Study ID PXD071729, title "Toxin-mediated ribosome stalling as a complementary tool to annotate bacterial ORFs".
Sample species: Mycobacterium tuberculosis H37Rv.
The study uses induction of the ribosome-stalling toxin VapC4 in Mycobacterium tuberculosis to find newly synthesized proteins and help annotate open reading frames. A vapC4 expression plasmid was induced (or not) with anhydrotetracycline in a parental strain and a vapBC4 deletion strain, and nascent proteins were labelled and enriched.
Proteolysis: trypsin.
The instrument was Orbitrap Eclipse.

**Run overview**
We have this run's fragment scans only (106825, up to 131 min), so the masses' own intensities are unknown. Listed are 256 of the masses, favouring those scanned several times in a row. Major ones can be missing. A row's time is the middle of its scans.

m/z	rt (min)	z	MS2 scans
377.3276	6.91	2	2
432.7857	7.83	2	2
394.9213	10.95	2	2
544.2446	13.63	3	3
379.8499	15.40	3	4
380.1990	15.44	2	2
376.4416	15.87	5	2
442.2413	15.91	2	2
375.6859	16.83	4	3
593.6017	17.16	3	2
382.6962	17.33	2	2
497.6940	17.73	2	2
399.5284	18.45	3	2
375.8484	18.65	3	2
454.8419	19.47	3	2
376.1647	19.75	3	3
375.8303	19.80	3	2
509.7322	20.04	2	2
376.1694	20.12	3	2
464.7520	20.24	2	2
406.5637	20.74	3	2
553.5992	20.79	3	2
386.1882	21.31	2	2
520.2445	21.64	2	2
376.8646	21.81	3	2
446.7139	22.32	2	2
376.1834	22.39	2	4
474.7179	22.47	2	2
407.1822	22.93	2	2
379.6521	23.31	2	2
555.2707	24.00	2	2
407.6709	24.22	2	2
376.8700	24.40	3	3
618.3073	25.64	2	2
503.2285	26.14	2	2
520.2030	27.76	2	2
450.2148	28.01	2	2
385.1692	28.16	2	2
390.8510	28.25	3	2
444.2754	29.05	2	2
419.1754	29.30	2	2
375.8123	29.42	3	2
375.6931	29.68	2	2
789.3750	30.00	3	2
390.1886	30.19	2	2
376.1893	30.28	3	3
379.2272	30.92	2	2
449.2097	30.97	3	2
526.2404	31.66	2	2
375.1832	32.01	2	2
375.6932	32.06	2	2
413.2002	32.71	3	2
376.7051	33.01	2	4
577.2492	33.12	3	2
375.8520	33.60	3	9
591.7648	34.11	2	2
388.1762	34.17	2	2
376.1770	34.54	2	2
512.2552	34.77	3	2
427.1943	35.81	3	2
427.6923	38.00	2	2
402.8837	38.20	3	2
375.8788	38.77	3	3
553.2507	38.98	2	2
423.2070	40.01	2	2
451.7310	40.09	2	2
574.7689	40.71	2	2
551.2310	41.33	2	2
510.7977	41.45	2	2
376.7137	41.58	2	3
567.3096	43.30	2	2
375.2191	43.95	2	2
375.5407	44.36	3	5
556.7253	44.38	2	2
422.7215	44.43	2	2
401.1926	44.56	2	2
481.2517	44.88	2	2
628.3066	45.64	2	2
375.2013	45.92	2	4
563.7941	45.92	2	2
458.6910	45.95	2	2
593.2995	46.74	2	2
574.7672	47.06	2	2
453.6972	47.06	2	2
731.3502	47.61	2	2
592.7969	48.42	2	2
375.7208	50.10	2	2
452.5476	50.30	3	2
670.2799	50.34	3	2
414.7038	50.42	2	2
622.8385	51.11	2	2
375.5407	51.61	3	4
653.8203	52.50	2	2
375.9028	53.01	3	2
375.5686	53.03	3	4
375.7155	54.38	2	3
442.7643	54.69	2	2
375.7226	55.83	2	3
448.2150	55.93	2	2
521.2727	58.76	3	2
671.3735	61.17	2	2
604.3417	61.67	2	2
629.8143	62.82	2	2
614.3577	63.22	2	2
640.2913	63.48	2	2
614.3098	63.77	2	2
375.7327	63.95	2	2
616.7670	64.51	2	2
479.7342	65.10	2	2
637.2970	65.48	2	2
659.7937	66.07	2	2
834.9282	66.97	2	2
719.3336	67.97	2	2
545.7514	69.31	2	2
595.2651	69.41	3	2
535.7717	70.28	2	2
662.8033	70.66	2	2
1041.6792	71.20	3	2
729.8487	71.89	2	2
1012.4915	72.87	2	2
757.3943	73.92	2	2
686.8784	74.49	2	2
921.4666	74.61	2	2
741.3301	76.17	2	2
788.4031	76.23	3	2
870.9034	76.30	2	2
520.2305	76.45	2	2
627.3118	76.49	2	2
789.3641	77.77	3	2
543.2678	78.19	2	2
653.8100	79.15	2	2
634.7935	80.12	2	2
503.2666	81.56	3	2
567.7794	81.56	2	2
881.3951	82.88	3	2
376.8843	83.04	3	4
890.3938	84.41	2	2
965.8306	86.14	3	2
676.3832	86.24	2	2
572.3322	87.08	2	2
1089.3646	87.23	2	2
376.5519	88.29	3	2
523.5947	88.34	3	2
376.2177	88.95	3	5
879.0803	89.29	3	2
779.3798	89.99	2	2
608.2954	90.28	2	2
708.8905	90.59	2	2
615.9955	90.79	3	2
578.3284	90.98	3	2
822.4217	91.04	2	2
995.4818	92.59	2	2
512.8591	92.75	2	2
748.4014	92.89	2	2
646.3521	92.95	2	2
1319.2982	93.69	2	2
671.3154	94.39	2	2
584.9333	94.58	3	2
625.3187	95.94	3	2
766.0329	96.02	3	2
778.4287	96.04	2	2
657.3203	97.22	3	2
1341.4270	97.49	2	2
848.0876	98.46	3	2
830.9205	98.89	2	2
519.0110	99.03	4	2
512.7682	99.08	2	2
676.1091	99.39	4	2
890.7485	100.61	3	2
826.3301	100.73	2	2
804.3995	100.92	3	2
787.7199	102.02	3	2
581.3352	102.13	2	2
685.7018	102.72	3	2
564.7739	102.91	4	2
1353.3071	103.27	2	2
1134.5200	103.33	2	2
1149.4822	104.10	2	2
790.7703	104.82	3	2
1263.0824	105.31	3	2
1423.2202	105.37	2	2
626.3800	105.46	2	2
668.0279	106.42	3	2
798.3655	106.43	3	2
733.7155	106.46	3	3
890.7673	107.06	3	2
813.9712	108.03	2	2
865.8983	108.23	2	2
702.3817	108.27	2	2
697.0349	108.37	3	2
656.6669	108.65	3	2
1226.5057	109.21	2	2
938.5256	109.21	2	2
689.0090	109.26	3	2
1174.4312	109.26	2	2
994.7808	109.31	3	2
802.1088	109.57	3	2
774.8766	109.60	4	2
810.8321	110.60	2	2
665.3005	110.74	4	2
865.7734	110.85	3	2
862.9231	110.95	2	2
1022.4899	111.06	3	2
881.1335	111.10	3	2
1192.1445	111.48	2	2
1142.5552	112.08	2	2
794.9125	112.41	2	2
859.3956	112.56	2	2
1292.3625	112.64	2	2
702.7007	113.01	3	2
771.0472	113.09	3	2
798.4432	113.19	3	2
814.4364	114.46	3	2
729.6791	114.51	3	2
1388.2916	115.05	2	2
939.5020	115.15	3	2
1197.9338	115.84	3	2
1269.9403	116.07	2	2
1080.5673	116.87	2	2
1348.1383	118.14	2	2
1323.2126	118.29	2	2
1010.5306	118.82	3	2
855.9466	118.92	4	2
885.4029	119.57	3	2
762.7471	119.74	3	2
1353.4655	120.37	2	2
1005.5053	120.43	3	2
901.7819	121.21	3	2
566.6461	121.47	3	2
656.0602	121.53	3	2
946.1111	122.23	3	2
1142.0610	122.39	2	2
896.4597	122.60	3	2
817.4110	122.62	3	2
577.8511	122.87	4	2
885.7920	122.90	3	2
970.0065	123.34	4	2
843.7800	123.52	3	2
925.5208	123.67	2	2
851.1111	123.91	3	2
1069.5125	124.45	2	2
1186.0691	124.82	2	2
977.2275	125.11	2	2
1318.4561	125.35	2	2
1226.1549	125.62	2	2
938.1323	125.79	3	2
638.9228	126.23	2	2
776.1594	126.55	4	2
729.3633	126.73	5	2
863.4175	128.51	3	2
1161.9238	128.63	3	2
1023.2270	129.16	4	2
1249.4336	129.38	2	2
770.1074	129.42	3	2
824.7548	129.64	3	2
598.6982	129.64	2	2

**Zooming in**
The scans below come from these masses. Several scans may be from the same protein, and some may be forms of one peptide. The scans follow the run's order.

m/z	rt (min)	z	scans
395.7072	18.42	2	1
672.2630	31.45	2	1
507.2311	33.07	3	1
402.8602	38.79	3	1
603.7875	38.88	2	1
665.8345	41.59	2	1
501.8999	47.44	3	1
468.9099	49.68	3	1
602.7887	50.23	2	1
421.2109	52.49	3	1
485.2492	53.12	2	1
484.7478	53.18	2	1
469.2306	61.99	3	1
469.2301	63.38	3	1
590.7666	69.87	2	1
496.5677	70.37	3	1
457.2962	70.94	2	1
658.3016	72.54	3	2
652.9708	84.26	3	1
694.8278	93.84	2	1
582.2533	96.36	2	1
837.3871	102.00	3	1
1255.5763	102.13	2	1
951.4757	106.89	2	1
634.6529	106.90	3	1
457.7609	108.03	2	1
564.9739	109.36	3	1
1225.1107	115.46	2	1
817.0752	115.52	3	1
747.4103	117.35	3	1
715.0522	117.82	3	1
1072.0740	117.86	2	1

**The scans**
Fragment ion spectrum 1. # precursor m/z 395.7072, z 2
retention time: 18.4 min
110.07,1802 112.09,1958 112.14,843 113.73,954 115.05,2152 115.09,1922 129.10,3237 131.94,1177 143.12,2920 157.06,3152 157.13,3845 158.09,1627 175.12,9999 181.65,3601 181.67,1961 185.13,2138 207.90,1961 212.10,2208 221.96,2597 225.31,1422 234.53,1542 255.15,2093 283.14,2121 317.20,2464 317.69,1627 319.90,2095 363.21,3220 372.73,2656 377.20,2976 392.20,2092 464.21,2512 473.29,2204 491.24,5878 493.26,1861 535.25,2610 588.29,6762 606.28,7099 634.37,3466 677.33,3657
Candidate peptides:
* LAAASSDR | 0.99
Annotated peaks: y1 at 175.12; y6 at 606.28; a2 at 157.13; y7 at 677.33; y5 at 535.25; y4 at 464.21; b2 at 185.13; R-NH3 immonium at 112.09; y1-NH3 at 158.09

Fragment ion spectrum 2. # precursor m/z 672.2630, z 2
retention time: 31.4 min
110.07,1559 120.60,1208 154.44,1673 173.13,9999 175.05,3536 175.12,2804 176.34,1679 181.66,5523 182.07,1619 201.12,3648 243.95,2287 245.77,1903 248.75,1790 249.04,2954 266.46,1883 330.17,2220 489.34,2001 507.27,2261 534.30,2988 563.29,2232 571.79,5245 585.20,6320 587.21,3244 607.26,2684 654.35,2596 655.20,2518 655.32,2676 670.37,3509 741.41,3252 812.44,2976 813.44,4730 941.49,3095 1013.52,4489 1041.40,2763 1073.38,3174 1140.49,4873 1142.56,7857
Candidate peptides: unidentified

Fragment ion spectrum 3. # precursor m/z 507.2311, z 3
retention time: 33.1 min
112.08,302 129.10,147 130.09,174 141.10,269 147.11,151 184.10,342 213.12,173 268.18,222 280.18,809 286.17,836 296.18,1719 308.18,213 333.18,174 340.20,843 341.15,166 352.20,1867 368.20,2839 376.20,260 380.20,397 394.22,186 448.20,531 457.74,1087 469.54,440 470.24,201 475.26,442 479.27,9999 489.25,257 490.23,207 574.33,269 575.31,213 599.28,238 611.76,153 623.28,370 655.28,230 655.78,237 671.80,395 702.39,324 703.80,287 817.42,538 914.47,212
Candidate peptides:
* LPSTEM(ox)M(ox)VEHGEK | 0.90
Annotated peaks: y12³⁺ at 469.54; y12-CH4SO²⁺ at 671.80; y11-CH4SO²⁺ at 623.28; y12²⁺ at 703.80; y5 at 599.28; y11²⁺ M+1 at 655.78; y11²⁺ at 655.28; y4 at 470.24; y1-NH3 at 130.09; y3 at 333.18; y10²⁺ at 611.76; y1 at 147.11; y1-H2O at 129.10

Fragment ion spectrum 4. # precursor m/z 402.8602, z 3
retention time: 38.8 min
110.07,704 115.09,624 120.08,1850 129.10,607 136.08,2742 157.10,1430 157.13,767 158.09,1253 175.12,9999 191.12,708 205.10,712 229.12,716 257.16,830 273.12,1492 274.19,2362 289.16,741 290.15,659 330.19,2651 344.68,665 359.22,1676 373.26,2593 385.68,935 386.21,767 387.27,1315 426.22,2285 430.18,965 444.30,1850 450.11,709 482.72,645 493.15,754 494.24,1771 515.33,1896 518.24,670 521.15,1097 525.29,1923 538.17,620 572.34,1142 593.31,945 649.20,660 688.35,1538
Candidate peptides:
* DGQAFYVHNR | 0.99
Annotated peaks: y1 at 175.12; Y immonium at 136.08; y3 at 426.22; y4 at 525.29; F immonium at 120.08; y5 at 688.35; a3 at 273.12; y1-NH3 at 158.09; y2 at 289.16; y3-NH3²⁺ at 205.10; H immonium at 110.07; y5²⁺ at 344.68

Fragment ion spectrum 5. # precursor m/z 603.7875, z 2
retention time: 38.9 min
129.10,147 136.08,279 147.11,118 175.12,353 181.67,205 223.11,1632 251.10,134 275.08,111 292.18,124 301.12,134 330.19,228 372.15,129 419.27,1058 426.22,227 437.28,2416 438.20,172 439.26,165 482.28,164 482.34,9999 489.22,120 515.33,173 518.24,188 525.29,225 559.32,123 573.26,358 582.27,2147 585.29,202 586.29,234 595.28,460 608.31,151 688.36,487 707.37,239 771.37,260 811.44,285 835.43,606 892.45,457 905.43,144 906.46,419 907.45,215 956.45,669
Same neutral mass as scan 4, in a different charge state and at about the same time. The peaks in common include that scan's y1, y3, y4 and y5.
Candidate peptides:
* DGQAFYVHNR | 0.90
Annotated peaks: y6 at 835.43; y5 at 688.36; p-NH3²⁺ at 595.28; y7 at 906.46; y1 at 175.12; Y immonium at 136.08; y3 at 426.22; y4 at 525.29; b3 at 301.12; b4 at 372.15
Probable co-eluting peptide: SYGGAYAVM(ox)GSK (2+, m/z 603.78): y1 at 147.11; b2 at 251.10; y4 at 438.20; y6 at 608.31; y7 at 771.37; y10 at 956.45

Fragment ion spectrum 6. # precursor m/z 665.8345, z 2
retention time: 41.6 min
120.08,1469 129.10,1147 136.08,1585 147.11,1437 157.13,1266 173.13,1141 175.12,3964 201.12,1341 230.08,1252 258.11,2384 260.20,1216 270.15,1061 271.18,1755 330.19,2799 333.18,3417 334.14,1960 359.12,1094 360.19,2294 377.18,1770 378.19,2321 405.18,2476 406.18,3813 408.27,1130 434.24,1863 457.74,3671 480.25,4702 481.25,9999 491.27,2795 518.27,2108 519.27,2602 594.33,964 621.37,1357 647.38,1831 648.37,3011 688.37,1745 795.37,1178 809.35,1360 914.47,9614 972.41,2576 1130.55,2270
Candidate peptides:
* VTSEPEGLATGNR | 0.90
Annotated peaks: y9 at 914.47; y1 at 175.12; y9²⁺ at 457.74; y11 at 1130.55; y5 at 518.27; y7 at 688.37; b2 at 201.12; a2 at 173.13; b3-H2O at 270.15

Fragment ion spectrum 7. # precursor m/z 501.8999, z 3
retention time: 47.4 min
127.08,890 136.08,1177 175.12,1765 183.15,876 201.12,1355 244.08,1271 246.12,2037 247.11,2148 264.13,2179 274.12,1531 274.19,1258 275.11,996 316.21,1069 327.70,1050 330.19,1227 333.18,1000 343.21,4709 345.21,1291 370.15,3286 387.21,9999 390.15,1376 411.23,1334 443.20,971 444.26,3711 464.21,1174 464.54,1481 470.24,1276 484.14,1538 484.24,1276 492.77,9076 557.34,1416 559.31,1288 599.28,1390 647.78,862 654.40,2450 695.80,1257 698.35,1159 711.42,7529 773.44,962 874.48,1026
Compared with scan 3, the neutral mass is about 15.99 Da lighter. Shared peaks include scan 3's y3, y4 and y5. Moved by the same mass, divided by the ion's charge: scan 3's y12²⁺ to 695.80, y12³⁺ to 464.21.
Candidate peptides:
* LPSTEMM(ox)VEHGEK | 0.55
* LPSTEM(ox)MVEHGEK | 0.35
Same sequence; the site is what is uncertain.
Annotated peaks (top candidate): y12³⁺ M+1 at 464.54; y5 at 599.28; y4 at 470.24; y12²⁺ at 695.80; y12³⁺ at 464.21; y6 at 698.35; y3 at 333.18; a2 at 183.15

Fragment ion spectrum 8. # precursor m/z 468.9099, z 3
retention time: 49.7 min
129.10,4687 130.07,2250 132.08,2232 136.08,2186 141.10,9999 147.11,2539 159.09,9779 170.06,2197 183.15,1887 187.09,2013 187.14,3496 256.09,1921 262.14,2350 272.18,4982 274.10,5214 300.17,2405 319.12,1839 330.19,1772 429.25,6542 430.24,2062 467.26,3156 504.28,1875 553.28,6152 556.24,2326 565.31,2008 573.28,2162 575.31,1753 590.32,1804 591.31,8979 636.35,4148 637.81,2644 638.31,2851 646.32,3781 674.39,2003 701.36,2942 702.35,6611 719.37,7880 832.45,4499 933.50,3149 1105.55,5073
Candidate peptides:
* IWGDTLQSNKDK | 0.99
Annotated peaks: W immonium at 159.09; y5 at 591.31; y6 at 719.37; y6-NH3 at 702.35; y10²⁺ at 553.28; int GDT at 274.10; y10 at 1105.55; a2 at 272.18; y1-H2O at 129.10; y7 at 832.45; y11²⁺ at 646.32; y8²⁺ at 467.26; y8 at 933.50; y6-H2O at 701.36; y11-NH3²⁺ M+1 at 638.31; y11-NH3²⁺ at 637.81; y1 at 147.11; b2 at 300.17; y2 at 262.14; b5 at 573.28; int GDT-H2O at 256.09; y4 at 504.28

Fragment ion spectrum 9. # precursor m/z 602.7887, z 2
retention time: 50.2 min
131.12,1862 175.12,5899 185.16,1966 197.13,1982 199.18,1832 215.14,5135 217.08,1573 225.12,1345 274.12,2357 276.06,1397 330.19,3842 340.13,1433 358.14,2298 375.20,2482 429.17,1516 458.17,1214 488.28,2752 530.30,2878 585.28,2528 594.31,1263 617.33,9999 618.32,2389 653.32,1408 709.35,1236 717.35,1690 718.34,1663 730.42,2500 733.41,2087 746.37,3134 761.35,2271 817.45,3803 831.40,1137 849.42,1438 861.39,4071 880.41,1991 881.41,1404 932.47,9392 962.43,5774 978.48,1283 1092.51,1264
Candidate peptides:
* ELTDEELAER | 0.99
Annotated peaks: y5 at 617.33; y1 at 175.12; y8 at 962.43; a2 at 215.14; y7 at 861.39; y6 at 746.37; y4 at 488.28; y3 at 375.20; b2-H2O at 225.12

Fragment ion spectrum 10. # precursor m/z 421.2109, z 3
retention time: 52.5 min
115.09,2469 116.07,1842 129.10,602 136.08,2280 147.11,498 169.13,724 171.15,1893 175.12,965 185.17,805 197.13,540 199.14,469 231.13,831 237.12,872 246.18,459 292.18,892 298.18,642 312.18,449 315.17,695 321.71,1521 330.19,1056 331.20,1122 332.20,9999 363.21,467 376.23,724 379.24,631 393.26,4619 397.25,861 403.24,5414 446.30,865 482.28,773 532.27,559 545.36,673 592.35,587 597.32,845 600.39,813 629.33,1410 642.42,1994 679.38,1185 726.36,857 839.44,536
Candidate peptides:
* GTTYLEDGLHR | 0.90
Annotated peaks: Y immonium at 136.08; y1 at 175.12; y6 at 726.36; y5 at 597.32; y4 at 482.28; y7 at 839.44; y2 at 312.18

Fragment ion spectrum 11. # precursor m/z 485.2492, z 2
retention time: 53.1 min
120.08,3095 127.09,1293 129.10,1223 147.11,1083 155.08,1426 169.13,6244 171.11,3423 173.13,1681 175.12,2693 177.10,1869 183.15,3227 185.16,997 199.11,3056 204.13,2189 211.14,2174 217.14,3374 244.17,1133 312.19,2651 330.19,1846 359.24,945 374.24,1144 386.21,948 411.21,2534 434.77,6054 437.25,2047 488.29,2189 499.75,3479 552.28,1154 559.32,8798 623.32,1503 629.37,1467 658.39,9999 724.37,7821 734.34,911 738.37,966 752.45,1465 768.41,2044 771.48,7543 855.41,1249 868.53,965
Candidate peptides:
* LMTADYVR as its M+1 isotope | 0.99
Annotated peaks: y6 at 724.37; a2 at 217.14; y1 at 175.12; y3 at 437.25; y5 at 623.32; y7 at 855.41; y4 at 552.28

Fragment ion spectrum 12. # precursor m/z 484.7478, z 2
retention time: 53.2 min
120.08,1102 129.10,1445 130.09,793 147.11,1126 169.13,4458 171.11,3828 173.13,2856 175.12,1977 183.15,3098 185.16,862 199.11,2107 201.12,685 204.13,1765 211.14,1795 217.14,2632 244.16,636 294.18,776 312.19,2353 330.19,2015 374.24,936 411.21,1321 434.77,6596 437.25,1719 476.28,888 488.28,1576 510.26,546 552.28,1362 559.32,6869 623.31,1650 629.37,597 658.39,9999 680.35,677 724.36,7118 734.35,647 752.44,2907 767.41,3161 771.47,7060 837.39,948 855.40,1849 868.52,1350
Candidate peptides:
* LMTADYVR | 0.99
Annotated peaks: y6 at 724.36; a2 at 217.14; y1 at 175.12; y7 at 855.40; y3 at 437.25; y5 at 623.31; y4 at 552.28; y7-H2O at 837.39
Probable co-eluting peptide: TPLVANGLGK (2+, m/z 485.29): y1 at 147.11; b2 at 199.11; y2 at 204.13; b3 at 312.19; y4 at 374.24; y5 at 488.28; y6 at 559.32; y7 at 658.39; y8 at 771.47; y9 at 868.52

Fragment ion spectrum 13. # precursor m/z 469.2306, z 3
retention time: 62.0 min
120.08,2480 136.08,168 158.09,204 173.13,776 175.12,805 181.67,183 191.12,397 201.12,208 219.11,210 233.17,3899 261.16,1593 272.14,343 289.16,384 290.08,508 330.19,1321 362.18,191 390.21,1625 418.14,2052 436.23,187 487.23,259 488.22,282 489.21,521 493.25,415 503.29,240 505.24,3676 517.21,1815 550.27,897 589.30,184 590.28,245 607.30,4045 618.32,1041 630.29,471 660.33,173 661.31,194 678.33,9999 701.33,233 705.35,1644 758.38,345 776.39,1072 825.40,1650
Candidate peptides:
* C(cam)EQVLASIDTNR | 0.99
Annotated peaks: y4 at 505.24; b3 at 418.14; b4 at 517.21; y6 at 705.35; y3 at 390.21; y7 at 776.39; y5 at 618.32; y1 at 175.12; a4 at 489.21; b2 at 290.08; b5 at 630.29; y2 at 289.16; y7-H2O at 758.38; y2-NH3 at 272.14; y4-H2O at 487.23; b6 at 701.33; y1-NH3 at 158.09
Probable co-eluting peptide: LFAGGGFGGR (2+, m/z 469.75): b2 at 261.16; y4 at 436.23; y5 at 493.25; y6 at 550.27; y7 at 607.30; y8 at 678.33; y9 at 825.40

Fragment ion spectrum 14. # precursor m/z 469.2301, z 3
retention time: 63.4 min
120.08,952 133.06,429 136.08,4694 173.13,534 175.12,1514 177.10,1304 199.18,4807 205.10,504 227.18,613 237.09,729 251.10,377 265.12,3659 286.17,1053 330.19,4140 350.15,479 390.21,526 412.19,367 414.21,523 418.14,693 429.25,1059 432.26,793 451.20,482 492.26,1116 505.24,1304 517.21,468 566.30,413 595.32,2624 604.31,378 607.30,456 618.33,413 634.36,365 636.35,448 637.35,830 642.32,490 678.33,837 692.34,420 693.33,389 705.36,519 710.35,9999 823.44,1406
The same precursor as scan 13. Recurring here: that scan's b3, b4, y1, y3, y4, y5 and y6.
Candidate peptides:
* C(cam)EQVLASIDTNR | 0.90
Annotated peaks: y1 at 175.12; y4 at 505.24; b3 at 418.14; y3 at 390.21; y6 at 705.36; b4 at 517.21; y5 at 618.33
Probable co-eluting peptide: LIDYSGLR (2+, m/z 468.76): b2 at 227.18; y4 at 432.26; y5 at 595.32; y6 at 710.35; y7 at 823.44

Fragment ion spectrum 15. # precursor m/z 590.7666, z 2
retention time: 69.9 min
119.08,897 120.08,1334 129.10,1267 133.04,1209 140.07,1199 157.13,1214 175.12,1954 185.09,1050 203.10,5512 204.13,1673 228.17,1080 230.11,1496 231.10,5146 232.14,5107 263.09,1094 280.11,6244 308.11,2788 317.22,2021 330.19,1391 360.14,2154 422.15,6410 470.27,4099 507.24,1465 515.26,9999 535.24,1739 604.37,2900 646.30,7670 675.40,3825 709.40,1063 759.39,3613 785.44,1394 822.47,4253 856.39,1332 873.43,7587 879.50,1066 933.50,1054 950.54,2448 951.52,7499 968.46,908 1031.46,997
Candidate peptides:
* C(cam)FNIMPADGR | 0.99
Annotated peaks: y5 at 515.26; y6 at 646.30; y8 at 873.43; b3 at 422.15; a2 at 280.11; y2 at 232.14; y7 at 759.39; b2 at 308.11; y1 at 175.12; b4 at 535.24; a4 at 507.24; F immonium at 120.08; y8-NH3 at 856.39; a1 at 133.04
Probable co-eluting peptide: TEEFASTVLGK (2+, m/z 591.31): y2 at 204.13; b2 at 231.10; y3 at 317.22; b3 at 360.14; y6 at 604.37; y7 at 675.40; y8 at 822.47; y9 at 951.52

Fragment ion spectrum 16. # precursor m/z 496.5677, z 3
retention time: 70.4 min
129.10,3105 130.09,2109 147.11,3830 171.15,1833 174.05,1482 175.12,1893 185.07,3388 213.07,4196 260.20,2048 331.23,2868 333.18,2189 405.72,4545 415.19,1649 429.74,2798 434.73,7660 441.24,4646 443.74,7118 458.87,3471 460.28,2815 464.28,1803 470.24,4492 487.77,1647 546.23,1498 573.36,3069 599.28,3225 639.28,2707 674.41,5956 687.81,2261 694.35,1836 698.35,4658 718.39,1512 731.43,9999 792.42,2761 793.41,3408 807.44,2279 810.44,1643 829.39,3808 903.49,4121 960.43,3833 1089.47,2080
Relative to scan 3, the neutral mass is about 31.99 Da lighter. The peaks in common include scan 3's y1, y3, y4 and y5. Shifted by that mass, divided by the ion's charge: that scan's y11²⁺ to 639.28, y12²⁺ to 687.81, y12³⁺ to 458.87.
Candidate peptides:
* LPSTEMMVEHGEK | 0.99
Annotated peaks: y6 at 698.35; y4 at 470.24; y8 at 960.43; y1 at 147.11; y7 at 829.39; y12³⁺ at 458.87; y5 at 599.28; y1-H2O at 129.10; y11²⁺ at 639.28; y12²⁺ at 687.81; y3 at 333.18; y1-NH3 at 130.09; y9 at 1089.47; int PSTE at 415.19; int PSTEM at 546.23

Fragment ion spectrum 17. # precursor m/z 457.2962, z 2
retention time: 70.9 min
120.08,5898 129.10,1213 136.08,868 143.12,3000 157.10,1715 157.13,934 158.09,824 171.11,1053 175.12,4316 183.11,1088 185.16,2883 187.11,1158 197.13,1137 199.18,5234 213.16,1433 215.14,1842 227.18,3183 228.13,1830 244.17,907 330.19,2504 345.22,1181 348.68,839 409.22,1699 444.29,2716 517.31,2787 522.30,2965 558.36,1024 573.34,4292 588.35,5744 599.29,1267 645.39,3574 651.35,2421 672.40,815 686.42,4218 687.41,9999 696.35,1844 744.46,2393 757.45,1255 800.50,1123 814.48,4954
Candidate peptides:
* LLVASALAR | 0.99
Annotated peaks: y7 at 687.41; y6 at 588.35; a2 at 199.18; y1 at 175.12; b2 at 227.18; y5 at 517.31; y8 at 800.50; y1-NH3 at 158.09

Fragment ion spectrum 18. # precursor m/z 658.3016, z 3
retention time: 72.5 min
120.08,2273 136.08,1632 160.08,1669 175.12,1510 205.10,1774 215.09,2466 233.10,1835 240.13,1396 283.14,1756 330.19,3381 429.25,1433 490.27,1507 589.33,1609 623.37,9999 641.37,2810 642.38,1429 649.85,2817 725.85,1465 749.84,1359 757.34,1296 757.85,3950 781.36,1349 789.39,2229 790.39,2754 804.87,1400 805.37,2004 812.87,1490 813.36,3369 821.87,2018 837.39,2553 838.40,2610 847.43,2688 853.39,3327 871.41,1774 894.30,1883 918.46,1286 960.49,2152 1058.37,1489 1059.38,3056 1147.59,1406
Candidate peptides:
* MTVQSSVSYHPYEM(ox)AAR | 0.90
Annotated peaks: y7 at 853.39; b2-H2O at 215.09; y7-CH4SO at 789.39; b2 at 233.10; a2 at 205.10; Y immonium at 136.08; y1 at 175.12; y14-NH3²⁺ at 812.87; y13²⁺ at 757.34

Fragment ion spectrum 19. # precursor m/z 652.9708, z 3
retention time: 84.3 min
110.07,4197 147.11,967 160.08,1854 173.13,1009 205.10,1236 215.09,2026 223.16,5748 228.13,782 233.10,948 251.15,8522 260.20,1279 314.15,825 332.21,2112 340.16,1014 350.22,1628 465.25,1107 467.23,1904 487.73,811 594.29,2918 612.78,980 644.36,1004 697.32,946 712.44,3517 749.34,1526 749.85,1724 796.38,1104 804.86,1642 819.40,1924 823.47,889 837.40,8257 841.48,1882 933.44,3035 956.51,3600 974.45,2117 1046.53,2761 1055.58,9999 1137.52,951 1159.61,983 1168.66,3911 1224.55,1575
Compared with scan 18, this peptide measures about 15.99 Da lighter. Recurring here: that scan's b2. Shifted by that mass, divided by the ion's charge: that scan's y7 to 837.40, y13²⁺ to 749.34.
Candidate peptides:
* MTVQSSVSYHPYEMAAR | 0.90
Annotated peaks: y7 at 837.40; H immonium at 110.07; y8 at 974.45; b2-H2O at 215.09; y13²⁺ M+1 at 749.85; y14-NH3²⁺ at 804.86; y10 at 1224.55; y13²⁺ at 749.34; a2 at 205.10; y10²⁺ at 612.78; y9 at 1137.52; b2 at 233.10; y12-NH3²⁺ at 697.32; b3-H2O at 314.15; y8²⁺ at 487.73
Probable co-eluting peptide: HLVDEPQNLIK (2+, m/z 653.36): y1 at 147.11; b2 at 251.15; y2 at 260.20; b3 at 350.22; b4 at 465.25; b5 at 594.29; y6 at 712.44; b7 at 819.40; y7 at 841.48; b8 at 933.44; y8 at 956.51; b9 at 1046.53; y9 at 1055.58; b10 at 1159.61; y10 at 1168.66

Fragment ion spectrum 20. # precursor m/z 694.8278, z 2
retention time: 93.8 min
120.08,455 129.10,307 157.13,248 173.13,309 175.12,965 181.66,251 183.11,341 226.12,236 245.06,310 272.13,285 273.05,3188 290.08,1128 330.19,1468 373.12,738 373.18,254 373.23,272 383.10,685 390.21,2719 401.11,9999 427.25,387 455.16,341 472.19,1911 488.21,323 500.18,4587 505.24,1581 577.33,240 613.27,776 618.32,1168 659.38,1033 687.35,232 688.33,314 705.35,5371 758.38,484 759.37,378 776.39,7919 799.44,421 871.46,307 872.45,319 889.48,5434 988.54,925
Against scan 14, the neutral mass is about 17.03 Da lighter. Recurring here: scan 14's y1, y3, y4, y5 and y6. Moved by the same mass: that scan's b3 to 401.11, b4 to 500.18.
Candidate peptides:
* C(pyrocam)EQVLASIDTNR | 0.75
* another sequence or form | 0.25
Annotated peaks: b3 at 401.11; y7 at 776.39; y8 at 889.48; y6 at 705.35; b4 at 500.18; b2 at 273.05; y3 at 390.21; a4 at 472.19; y4 at 505.24; y5 at 618.32; y1 at 175.12; y9 at 988.54; b5 at 613.27; a3 at 373.12; b3-H2O at 383.10; y7-H2O at 758.38; y4-NH3 at 488.21; y8-NH3 at 872.45; y6-NH3 at 688.33; a2 at 245.06; y8-H2O at 871.46; y2-NH3 at 272.13; y3-NH3 at 373.18; y6-H2O at 687.35

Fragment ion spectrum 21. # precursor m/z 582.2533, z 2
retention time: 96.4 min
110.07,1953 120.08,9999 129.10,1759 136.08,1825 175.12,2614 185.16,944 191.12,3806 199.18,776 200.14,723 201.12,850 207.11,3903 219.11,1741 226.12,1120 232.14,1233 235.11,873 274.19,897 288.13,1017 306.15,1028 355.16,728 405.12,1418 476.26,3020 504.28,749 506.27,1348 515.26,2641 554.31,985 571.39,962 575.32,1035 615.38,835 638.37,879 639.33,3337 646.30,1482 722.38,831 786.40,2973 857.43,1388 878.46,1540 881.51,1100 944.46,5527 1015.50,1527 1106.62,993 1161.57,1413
Against scan 15, the neutral mass is about 17.03 Da lighter. Shared peaks include that scan's y1, y2, y5 and y6. Shifted by that mass: that scan's b3 to 405.12.
Candidate peptides:
* C(pyrocam)FNIMPADGR | 0.70
* another sequence or form | 0.30
Annotated peaks: F immonium at 120.08; y5 at 515.26; y1 at 175.12; y6 at 646.30; b3 at 405.12; y2 at 232.14

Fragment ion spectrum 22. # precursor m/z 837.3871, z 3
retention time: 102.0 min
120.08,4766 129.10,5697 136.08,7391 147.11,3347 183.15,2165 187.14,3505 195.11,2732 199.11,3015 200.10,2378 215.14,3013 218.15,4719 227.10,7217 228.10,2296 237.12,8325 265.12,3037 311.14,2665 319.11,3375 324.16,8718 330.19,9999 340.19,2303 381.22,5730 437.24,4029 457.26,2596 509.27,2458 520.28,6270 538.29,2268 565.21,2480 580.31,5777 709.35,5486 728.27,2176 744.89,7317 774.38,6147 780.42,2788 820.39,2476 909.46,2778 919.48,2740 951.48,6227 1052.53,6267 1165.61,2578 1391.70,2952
Candidate peptides:
* TYSC(cam)AYFEPPELTLEEAQYAK | 0.99
Annotated peaks: a3 at 324.16; a2 at 237.12; Y immonium at 136.08; y13²⁺ at 744.89; int EP at 227.10; y9 at 1052.53; y8 at 951.48; y5 at 580.31; y3 at 381.22; y1-H2O at 129.10; y6 at 709.35; F immonium at 120.08; y2 at 218.15; int PPEL at 437.24; int LT-CO at 187.14; int SC(cam)A at 319.11; y1 at 147.11; b2 at 265.12; int EP-CO at 199.11; int LT at 215.14; y12 at 1391.70; int PP at 195.11; y10 at 1165.61; b5-H2O at 565.21; y7-H2O at 820.39; y4 at 509.27; int AQ at 200.10; int PEL at 340.19; int PPELT at 538.29; b6-H2O at 728.27

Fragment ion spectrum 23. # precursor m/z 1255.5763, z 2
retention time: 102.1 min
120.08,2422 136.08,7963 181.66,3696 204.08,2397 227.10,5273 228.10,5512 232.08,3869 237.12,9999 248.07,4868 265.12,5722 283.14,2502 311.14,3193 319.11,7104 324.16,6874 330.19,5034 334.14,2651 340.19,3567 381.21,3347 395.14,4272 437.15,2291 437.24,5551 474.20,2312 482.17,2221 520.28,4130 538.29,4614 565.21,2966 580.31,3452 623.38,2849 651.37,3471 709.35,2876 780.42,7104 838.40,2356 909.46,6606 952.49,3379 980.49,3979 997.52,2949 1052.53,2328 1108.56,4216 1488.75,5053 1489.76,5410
Same neutral mass as scan 22, at another charge and at about the same time. The peaks in common include that scan's b2, y3, y5, y6 and y9.
Candidate peptides:
* TYSC(cam)AYFEPPELTLEEAQYAK | 0.90
Annotated peaks: a2 at 237.12; Y immonium at 136.08; int SC(cam)A at 319.11; a3 at 324.16; b2 at 265.12; int PPEL at 437.24; y13 M+1 at 1489.76; y13 at 1488.75; int PPELT at 538.29; int C(cam)AY at 395.14; int PEL at 340.19; int PPELTL at 651.37; y5 at 580.31; y3 at 381.21; b5-H2O at 565.21; y6 at 709.35; b3-H2O at 334.14; F immonium at 120.08; y7 at 838.40; y9 at 1052.53; int YSC(cam)A at 482.17

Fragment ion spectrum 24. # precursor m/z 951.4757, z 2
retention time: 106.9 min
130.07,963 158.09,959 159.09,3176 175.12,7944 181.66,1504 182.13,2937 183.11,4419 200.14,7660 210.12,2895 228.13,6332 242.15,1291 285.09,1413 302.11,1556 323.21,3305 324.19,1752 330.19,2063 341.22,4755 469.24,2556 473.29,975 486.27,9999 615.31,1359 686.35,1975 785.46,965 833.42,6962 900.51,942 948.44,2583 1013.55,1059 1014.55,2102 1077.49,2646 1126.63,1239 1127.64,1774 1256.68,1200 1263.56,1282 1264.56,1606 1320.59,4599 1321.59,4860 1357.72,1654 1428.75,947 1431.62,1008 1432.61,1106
Candidate peptides:
* QVLLQGWEDFAEPVDR | 0.99
Annotated peaks: y4 at 486.27; y1 at 175.12; a2 at 200.14; y7 at 833.42; b2 at 228.13; y11 M+1 at 1321.59; b3 at 341.22; y11 at 1320.59; b3-H2O at 323.21; W immonium at 159.09; b2-H2O at 210.12; y9 at 1077.49; y8 at 948.44; y4-NH3 at 469.24; y6 at 686.35; b3-NH3 at 324.19; y10 M+1 at 1264.56; y5 at 615.31; int LQ at 242.15; y10 at 1263.56; y12-NH3 M+1 at 1432.61; y12-NH3 at 1431.62; y1-NH3 at 158.09
Probable co-eluting peptide: WDATATELNNALQNLAR (2+, m/z 950.98): b2 at 302.11; y4 at 473.29; y7 at 785.46; y9 at 1013.55; y10 at 1126.63

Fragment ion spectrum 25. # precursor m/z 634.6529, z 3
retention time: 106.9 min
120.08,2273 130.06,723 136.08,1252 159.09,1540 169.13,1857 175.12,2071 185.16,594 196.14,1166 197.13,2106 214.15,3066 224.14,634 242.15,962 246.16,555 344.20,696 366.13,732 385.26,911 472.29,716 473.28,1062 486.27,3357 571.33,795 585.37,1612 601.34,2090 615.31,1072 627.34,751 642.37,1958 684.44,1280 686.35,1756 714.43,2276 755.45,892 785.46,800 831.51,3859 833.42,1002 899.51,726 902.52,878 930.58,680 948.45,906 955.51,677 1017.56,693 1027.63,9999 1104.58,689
The same neutral mass as scan 24, in a different charge state and at about the same time. Shared peaks include scan 24's y1, y4, y5, y6, y7 and y8.
Candidate peptides:
* QVLLQGWEDFAEPVDR | 0.90
Annotated peaks: y4 at 486.27; F immonium at 120.08; y1 at 175.12; y6 at 686.35; W immonium at 159.09; y5 at 615.31; y7 at 833.42; y8 at 948.45
Probable co-eluting peptide: QIPVFVLTPVR (2+, m/z 634.89): b2 at 242.15; y4 at 472.29; y5 at 585.37; y6 at 684.44; y7 at 831.51; y8 at 930.58; y9 at 1027.63

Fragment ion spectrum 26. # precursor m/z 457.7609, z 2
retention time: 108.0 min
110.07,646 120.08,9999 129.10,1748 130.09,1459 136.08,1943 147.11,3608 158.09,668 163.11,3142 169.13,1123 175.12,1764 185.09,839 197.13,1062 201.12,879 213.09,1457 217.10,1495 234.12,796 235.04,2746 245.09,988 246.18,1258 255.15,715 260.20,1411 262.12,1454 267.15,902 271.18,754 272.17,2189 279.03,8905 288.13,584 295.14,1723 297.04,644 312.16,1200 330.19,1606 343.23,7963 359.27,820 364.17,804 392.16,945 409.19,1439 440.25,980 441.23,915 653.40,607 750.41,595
Candidate peptides:
* FNFFVLK | 0.99
Annotated peaks: F immonium at 120.08; y1 at 147.11; y1-H2O at 129.10; y1-NH3 at 130.09; b2 at 262.12; b3 at 409.19; y2 at 260.20; b2-NH3 at 245.09; b3-NH3 at 392.16; y3 at 359.27; a2 at 234.12; y5 at 653.40; y6-NH3 at 750.41

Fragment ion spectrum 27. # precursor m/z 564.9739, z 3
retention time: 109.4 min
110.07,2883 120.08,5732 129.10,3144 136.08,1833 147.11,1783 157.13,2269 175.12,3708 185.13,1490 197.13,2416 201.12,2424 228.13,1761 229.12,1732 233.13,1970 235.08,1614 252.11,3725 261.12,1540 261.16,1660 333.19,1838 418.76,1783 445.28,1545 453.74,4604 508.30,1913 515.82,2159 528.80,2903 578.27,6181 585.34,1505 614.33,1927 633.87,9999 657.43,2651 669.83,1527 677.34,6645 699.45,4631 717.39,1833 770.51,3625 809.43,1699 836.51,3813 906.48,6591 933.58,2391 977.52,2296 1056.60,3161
Candidate peptides:
* GGILDIFAPTAEHPVR | 0.90
Annotated peaks: y8 at 906.48; F immonium at 120.08; y8²⁺ at 453.74; y1 at 175.12; H immonium at 110.07; y9 at 977.52; y4 at 508.30; b3 at 228.13; y7 at 809.43

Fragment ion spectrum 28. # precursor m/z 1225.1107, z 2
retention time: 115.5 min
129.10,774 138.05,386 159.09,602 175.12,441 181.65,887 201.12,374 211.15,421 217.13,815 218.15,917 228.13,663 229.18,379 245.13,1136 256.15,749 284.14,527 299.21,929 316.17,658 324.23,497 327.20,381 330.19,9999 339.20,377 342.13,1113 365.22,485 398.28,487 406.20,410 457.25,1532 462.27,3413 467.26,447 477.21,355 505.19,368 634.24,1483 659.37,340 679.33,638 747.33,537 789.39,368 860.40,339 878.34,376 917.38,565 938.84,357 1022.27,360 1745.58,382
Candidate peptides:
* VGLGVGTSPWPEDYELMGVPFAK | 0.60
* another sequence or form | 0.40
Annotated peaks: y4 at 462.27; a4 at 299.21; y2 at 218.15; a2 at 129.10; W immonium at 159.09; y3 at 365.22; b4 at 327.20; y2-NH3 at 201.12

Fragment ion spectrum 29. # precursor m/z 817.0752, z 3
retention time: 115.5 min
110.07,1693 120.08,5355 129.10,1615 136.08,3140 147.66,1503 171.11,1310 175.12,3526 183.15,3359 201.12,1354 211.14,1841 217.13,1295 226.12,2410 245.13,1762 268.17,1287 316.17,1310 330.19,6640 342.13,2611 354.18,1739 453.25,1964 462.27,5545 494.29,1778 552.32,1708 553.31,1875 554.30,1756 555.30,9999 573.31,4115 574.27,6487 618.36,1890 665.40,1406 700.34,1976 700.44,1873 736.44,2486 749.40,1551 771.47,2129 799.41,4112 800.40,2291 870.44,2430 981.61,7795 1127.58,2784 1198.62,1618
Candidate peptides:
* VGLGVGTSPWPEDYELMGVPFAK | 0.60
* another sequence or form | 0.40
Annotated peaks: y4 at 462.27; F immonium at 120.08; Y immonium at 136.08; y6 at 618.36; a2 at 129.10; y7 at 749.40; y2-NH3 at 201.12

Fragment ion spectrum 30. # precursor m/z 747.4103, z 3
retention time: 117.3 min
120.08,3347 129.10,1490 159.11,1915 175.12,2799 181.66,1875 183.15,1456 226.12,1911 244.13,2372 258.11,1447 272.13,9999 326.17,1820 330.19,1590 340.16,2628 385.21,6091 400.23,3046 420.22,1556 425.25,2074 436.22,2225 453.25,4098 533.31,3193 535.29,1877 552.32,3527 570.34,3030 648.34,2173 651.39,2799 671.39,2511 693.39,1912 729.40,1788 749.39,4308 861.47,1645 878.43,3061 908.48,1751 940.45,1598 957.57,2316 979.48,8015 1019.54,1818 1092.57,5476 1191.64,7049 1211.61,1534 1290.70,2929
Candidate peptides:
* DGVIIPGANLVVITETDLTGSR | 0.99
Annotated peaks: b3 at 272.13; y9 at 979.48; y11 at 1191.64; b4 at 385.21; y10 at 1092.57; y7 at 749.39; int PGANL at 453.25; int PGANLV at 552.32; y5 at 533.31; y8 at 878.43; y12 at 1290.70; y1 at 175.12; int PGAN at 340.16; a3 at 244.13; y6 at 648.34; y13-H2O²⁺ at 693.39; int PGA at 226.12; y4 at 420.22

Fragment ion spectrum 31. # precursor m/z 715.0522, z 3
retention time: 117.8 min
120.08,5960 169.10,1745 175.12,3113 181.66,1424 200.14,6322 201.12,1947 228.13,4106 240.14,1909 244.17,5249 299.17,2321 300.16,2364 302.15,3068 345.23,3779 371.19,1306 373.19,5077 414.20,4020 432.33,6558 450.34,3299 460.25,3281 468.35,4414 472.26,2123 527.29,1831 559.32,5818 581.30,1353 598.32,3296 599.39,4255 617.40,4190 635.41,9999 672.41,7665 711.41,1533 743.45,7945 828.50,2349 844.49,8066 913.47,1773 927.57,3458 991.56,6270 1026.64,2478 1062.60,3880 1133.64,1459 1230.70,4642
Candidate peptides:
* NLADIAISDPAAFTALVDVAR | 0.99
Annotated peaks: y8 at 844.49; y7 at 743.45; y6 at 672.41; a2 at 200.14; y9 at 991.56; F immonium at 120.08; y5 at 559.32; y12 at 1230.70; b2 at 228.13; b4 at 414.20; y10 at 1062.60; y3 at 345.23; b6 at 598.32; y4 at 460.25; y1 at 175.12; int LAD at 300.16; b3 at 299.17; int IS at 201.12; int PAA at 240.14; b5 at 527.29; b9 at 913.47; int PA at 169.10; b7 at 711.41; y11 at 1133.64; b6-NH3 at 581.30; int ADIA at 371.19

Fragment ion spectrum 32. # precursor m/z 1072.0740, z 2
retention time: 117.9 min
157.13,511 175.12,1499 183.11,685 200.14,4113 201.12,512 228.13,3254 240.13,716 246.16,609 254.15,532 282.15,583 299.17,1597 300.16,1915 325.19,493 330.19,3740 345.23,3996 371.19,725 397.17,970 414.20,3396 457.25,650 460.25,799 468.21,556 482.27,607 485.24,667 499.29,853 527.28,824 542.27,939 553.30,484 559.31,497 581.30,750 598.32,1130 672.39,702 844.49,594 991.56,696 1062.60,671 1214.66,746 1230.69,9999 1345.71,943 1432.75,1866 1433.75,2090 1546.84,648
Same neutral mass as scan 31, at another charge and at about the same time. Recurring here: that scan's b6, y1, y3, y4, y8, y9, y10 and y12.
Candidate peptides:
* NLADIAISDPAAFTALVDVAR | 0.99
Annotated peaks: y12 at 1230.69; a2 at 200.14; y3 at 345.23; b4 at 414.20; b2 at 228.13; y14 M+1 at 1433.75; int LAD at 300.16; y14 at 1432.75; b3 at 299.17; y1 at 175.12; b6 at 598.32; b4-NH3 at 397.17; y13 at 1345.71; a5 at 499.29; b5 at 527.28; y4 at 460.25; b6-NH3 at 581.30; int ADIA at 371.19; int PAA at 240.13; y9 at 991.56; int IS-H2O at 183.11; y10 at 1062.60; y2 at 246.16; y8 at 844.49; b3-NH3 at 282.15; int IS at 201.12

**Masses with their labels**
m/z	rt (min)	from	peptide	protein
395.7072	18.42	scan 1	LAAASSDR	mfd
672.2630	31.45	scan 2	unassigned	-
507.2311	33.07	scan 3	LPSTEM(ox)M(ox)VEHGEK	mmaA4
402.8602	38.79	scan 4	DGQAFYVHNR	mfd
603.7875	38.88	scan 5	DGQAFYVHNR	mfd
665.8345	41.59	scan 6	VTSEPEGLATGNR	pimF
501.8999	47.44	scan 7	LPSTEMM(ox)VEHGEK (site uncertain)	mmaA4
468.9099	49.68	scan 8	IWGDTLQSNKDK	mmaA4
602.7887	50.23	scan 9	ELTDEELAER	rpmC
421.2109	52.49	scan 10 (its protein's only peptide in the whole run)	GTTYLEDGLHR	Type II toxin-antitoxin system VapB family antitoxin (O05823) (rests on one peptide)
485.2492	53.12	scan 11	LMTADYVR as its M+1 isotope	pimF
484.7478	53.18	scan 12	LMTADYVR	pimF
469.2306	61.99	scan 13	C(cam)EQVLASIDTNR	mmaA4
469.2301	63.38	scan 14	C(cam)EQVLASIDTNR	mmaA4
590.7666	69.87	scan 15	C(cam)FNIMPADGR	mmaA4
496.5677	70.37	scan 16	LPSTEMMVEHGEK	mmaA4
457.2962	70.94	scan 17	LLVASALAR	mfd
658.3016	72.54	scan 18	MTVQSSVSYHPYEM(ox)AAR	mmaA4
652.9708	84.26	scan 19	MTVQSSVSYHPYEMAAR	mmaA4
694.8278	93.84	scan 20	C(pyrocam)EQVLASIDTNR (uncertain)	mmaA4, if the peptide is right
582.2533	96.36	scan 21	C(pyrocam)FNIMPADGR (uncertain)	mmaA4, if the peptide is right
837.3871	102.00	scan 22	TYSC(cam)AYFEPPELTLEEAQYAK	mmaA4
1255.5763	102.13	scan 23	TYSC(cam)AYFEPPELTLEEAQYAK	mmaA4
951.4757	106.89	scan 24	QVLLQGWEDFAEPVDR	mmaA4
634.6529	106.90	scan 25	QVLLQGWEDFAEPVDR	mmaA4
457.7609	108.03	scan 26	FNFFVLK	Rv0940c
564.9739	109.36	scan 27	GGILDIFAPTAEHPVR	mfd
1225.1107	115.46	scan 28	VGLGVGTSPWPEDYELMGVPFAK (uncertain)	Rv0940c, if the peptide is right
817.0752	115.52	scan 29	VGLGVGTSPWPEDYELMGVPFAK (uncertain)	Rv0940c, if the peptide is right
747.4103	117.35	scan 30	DGVIIPGANLVVITETDLTGSR	mfd
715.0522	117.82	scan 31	NLADIAISDPAAFTALVDVAR	rplT
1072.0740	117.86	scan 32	NLADIAISDPAAFTALVDVAR	rplT

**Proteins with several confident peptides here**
- Scans 1, 4, 5, 17, 27 and 30: 5 peptides of Transcription-repair-coupling factor (mfd, P9WMQ5). These scans cover residues 50-58, 192-207, 475-496, 857-866 and 1084-1091 of its 1234 residues.
- Scans 3, 7, 8, 13, 14, 15, 16, 18, 19, 22, 23, 24 and 25: 7 peptides of Hydroxymycolate synthase MmaA4 (mmaA4, Q79FX8). These scans cover residues 41-61, 112-123, 126-141, 163-189, 214-226 and 247-258 of its 301 residues. Scans 20 and 21 may belong here too.
- Scans 6, 11 and 12: 2 peptides of Putative glycosyltransferases (pimF, P9WMX5). These scans cover residues 158-165 and 330-342 of its 342 residues.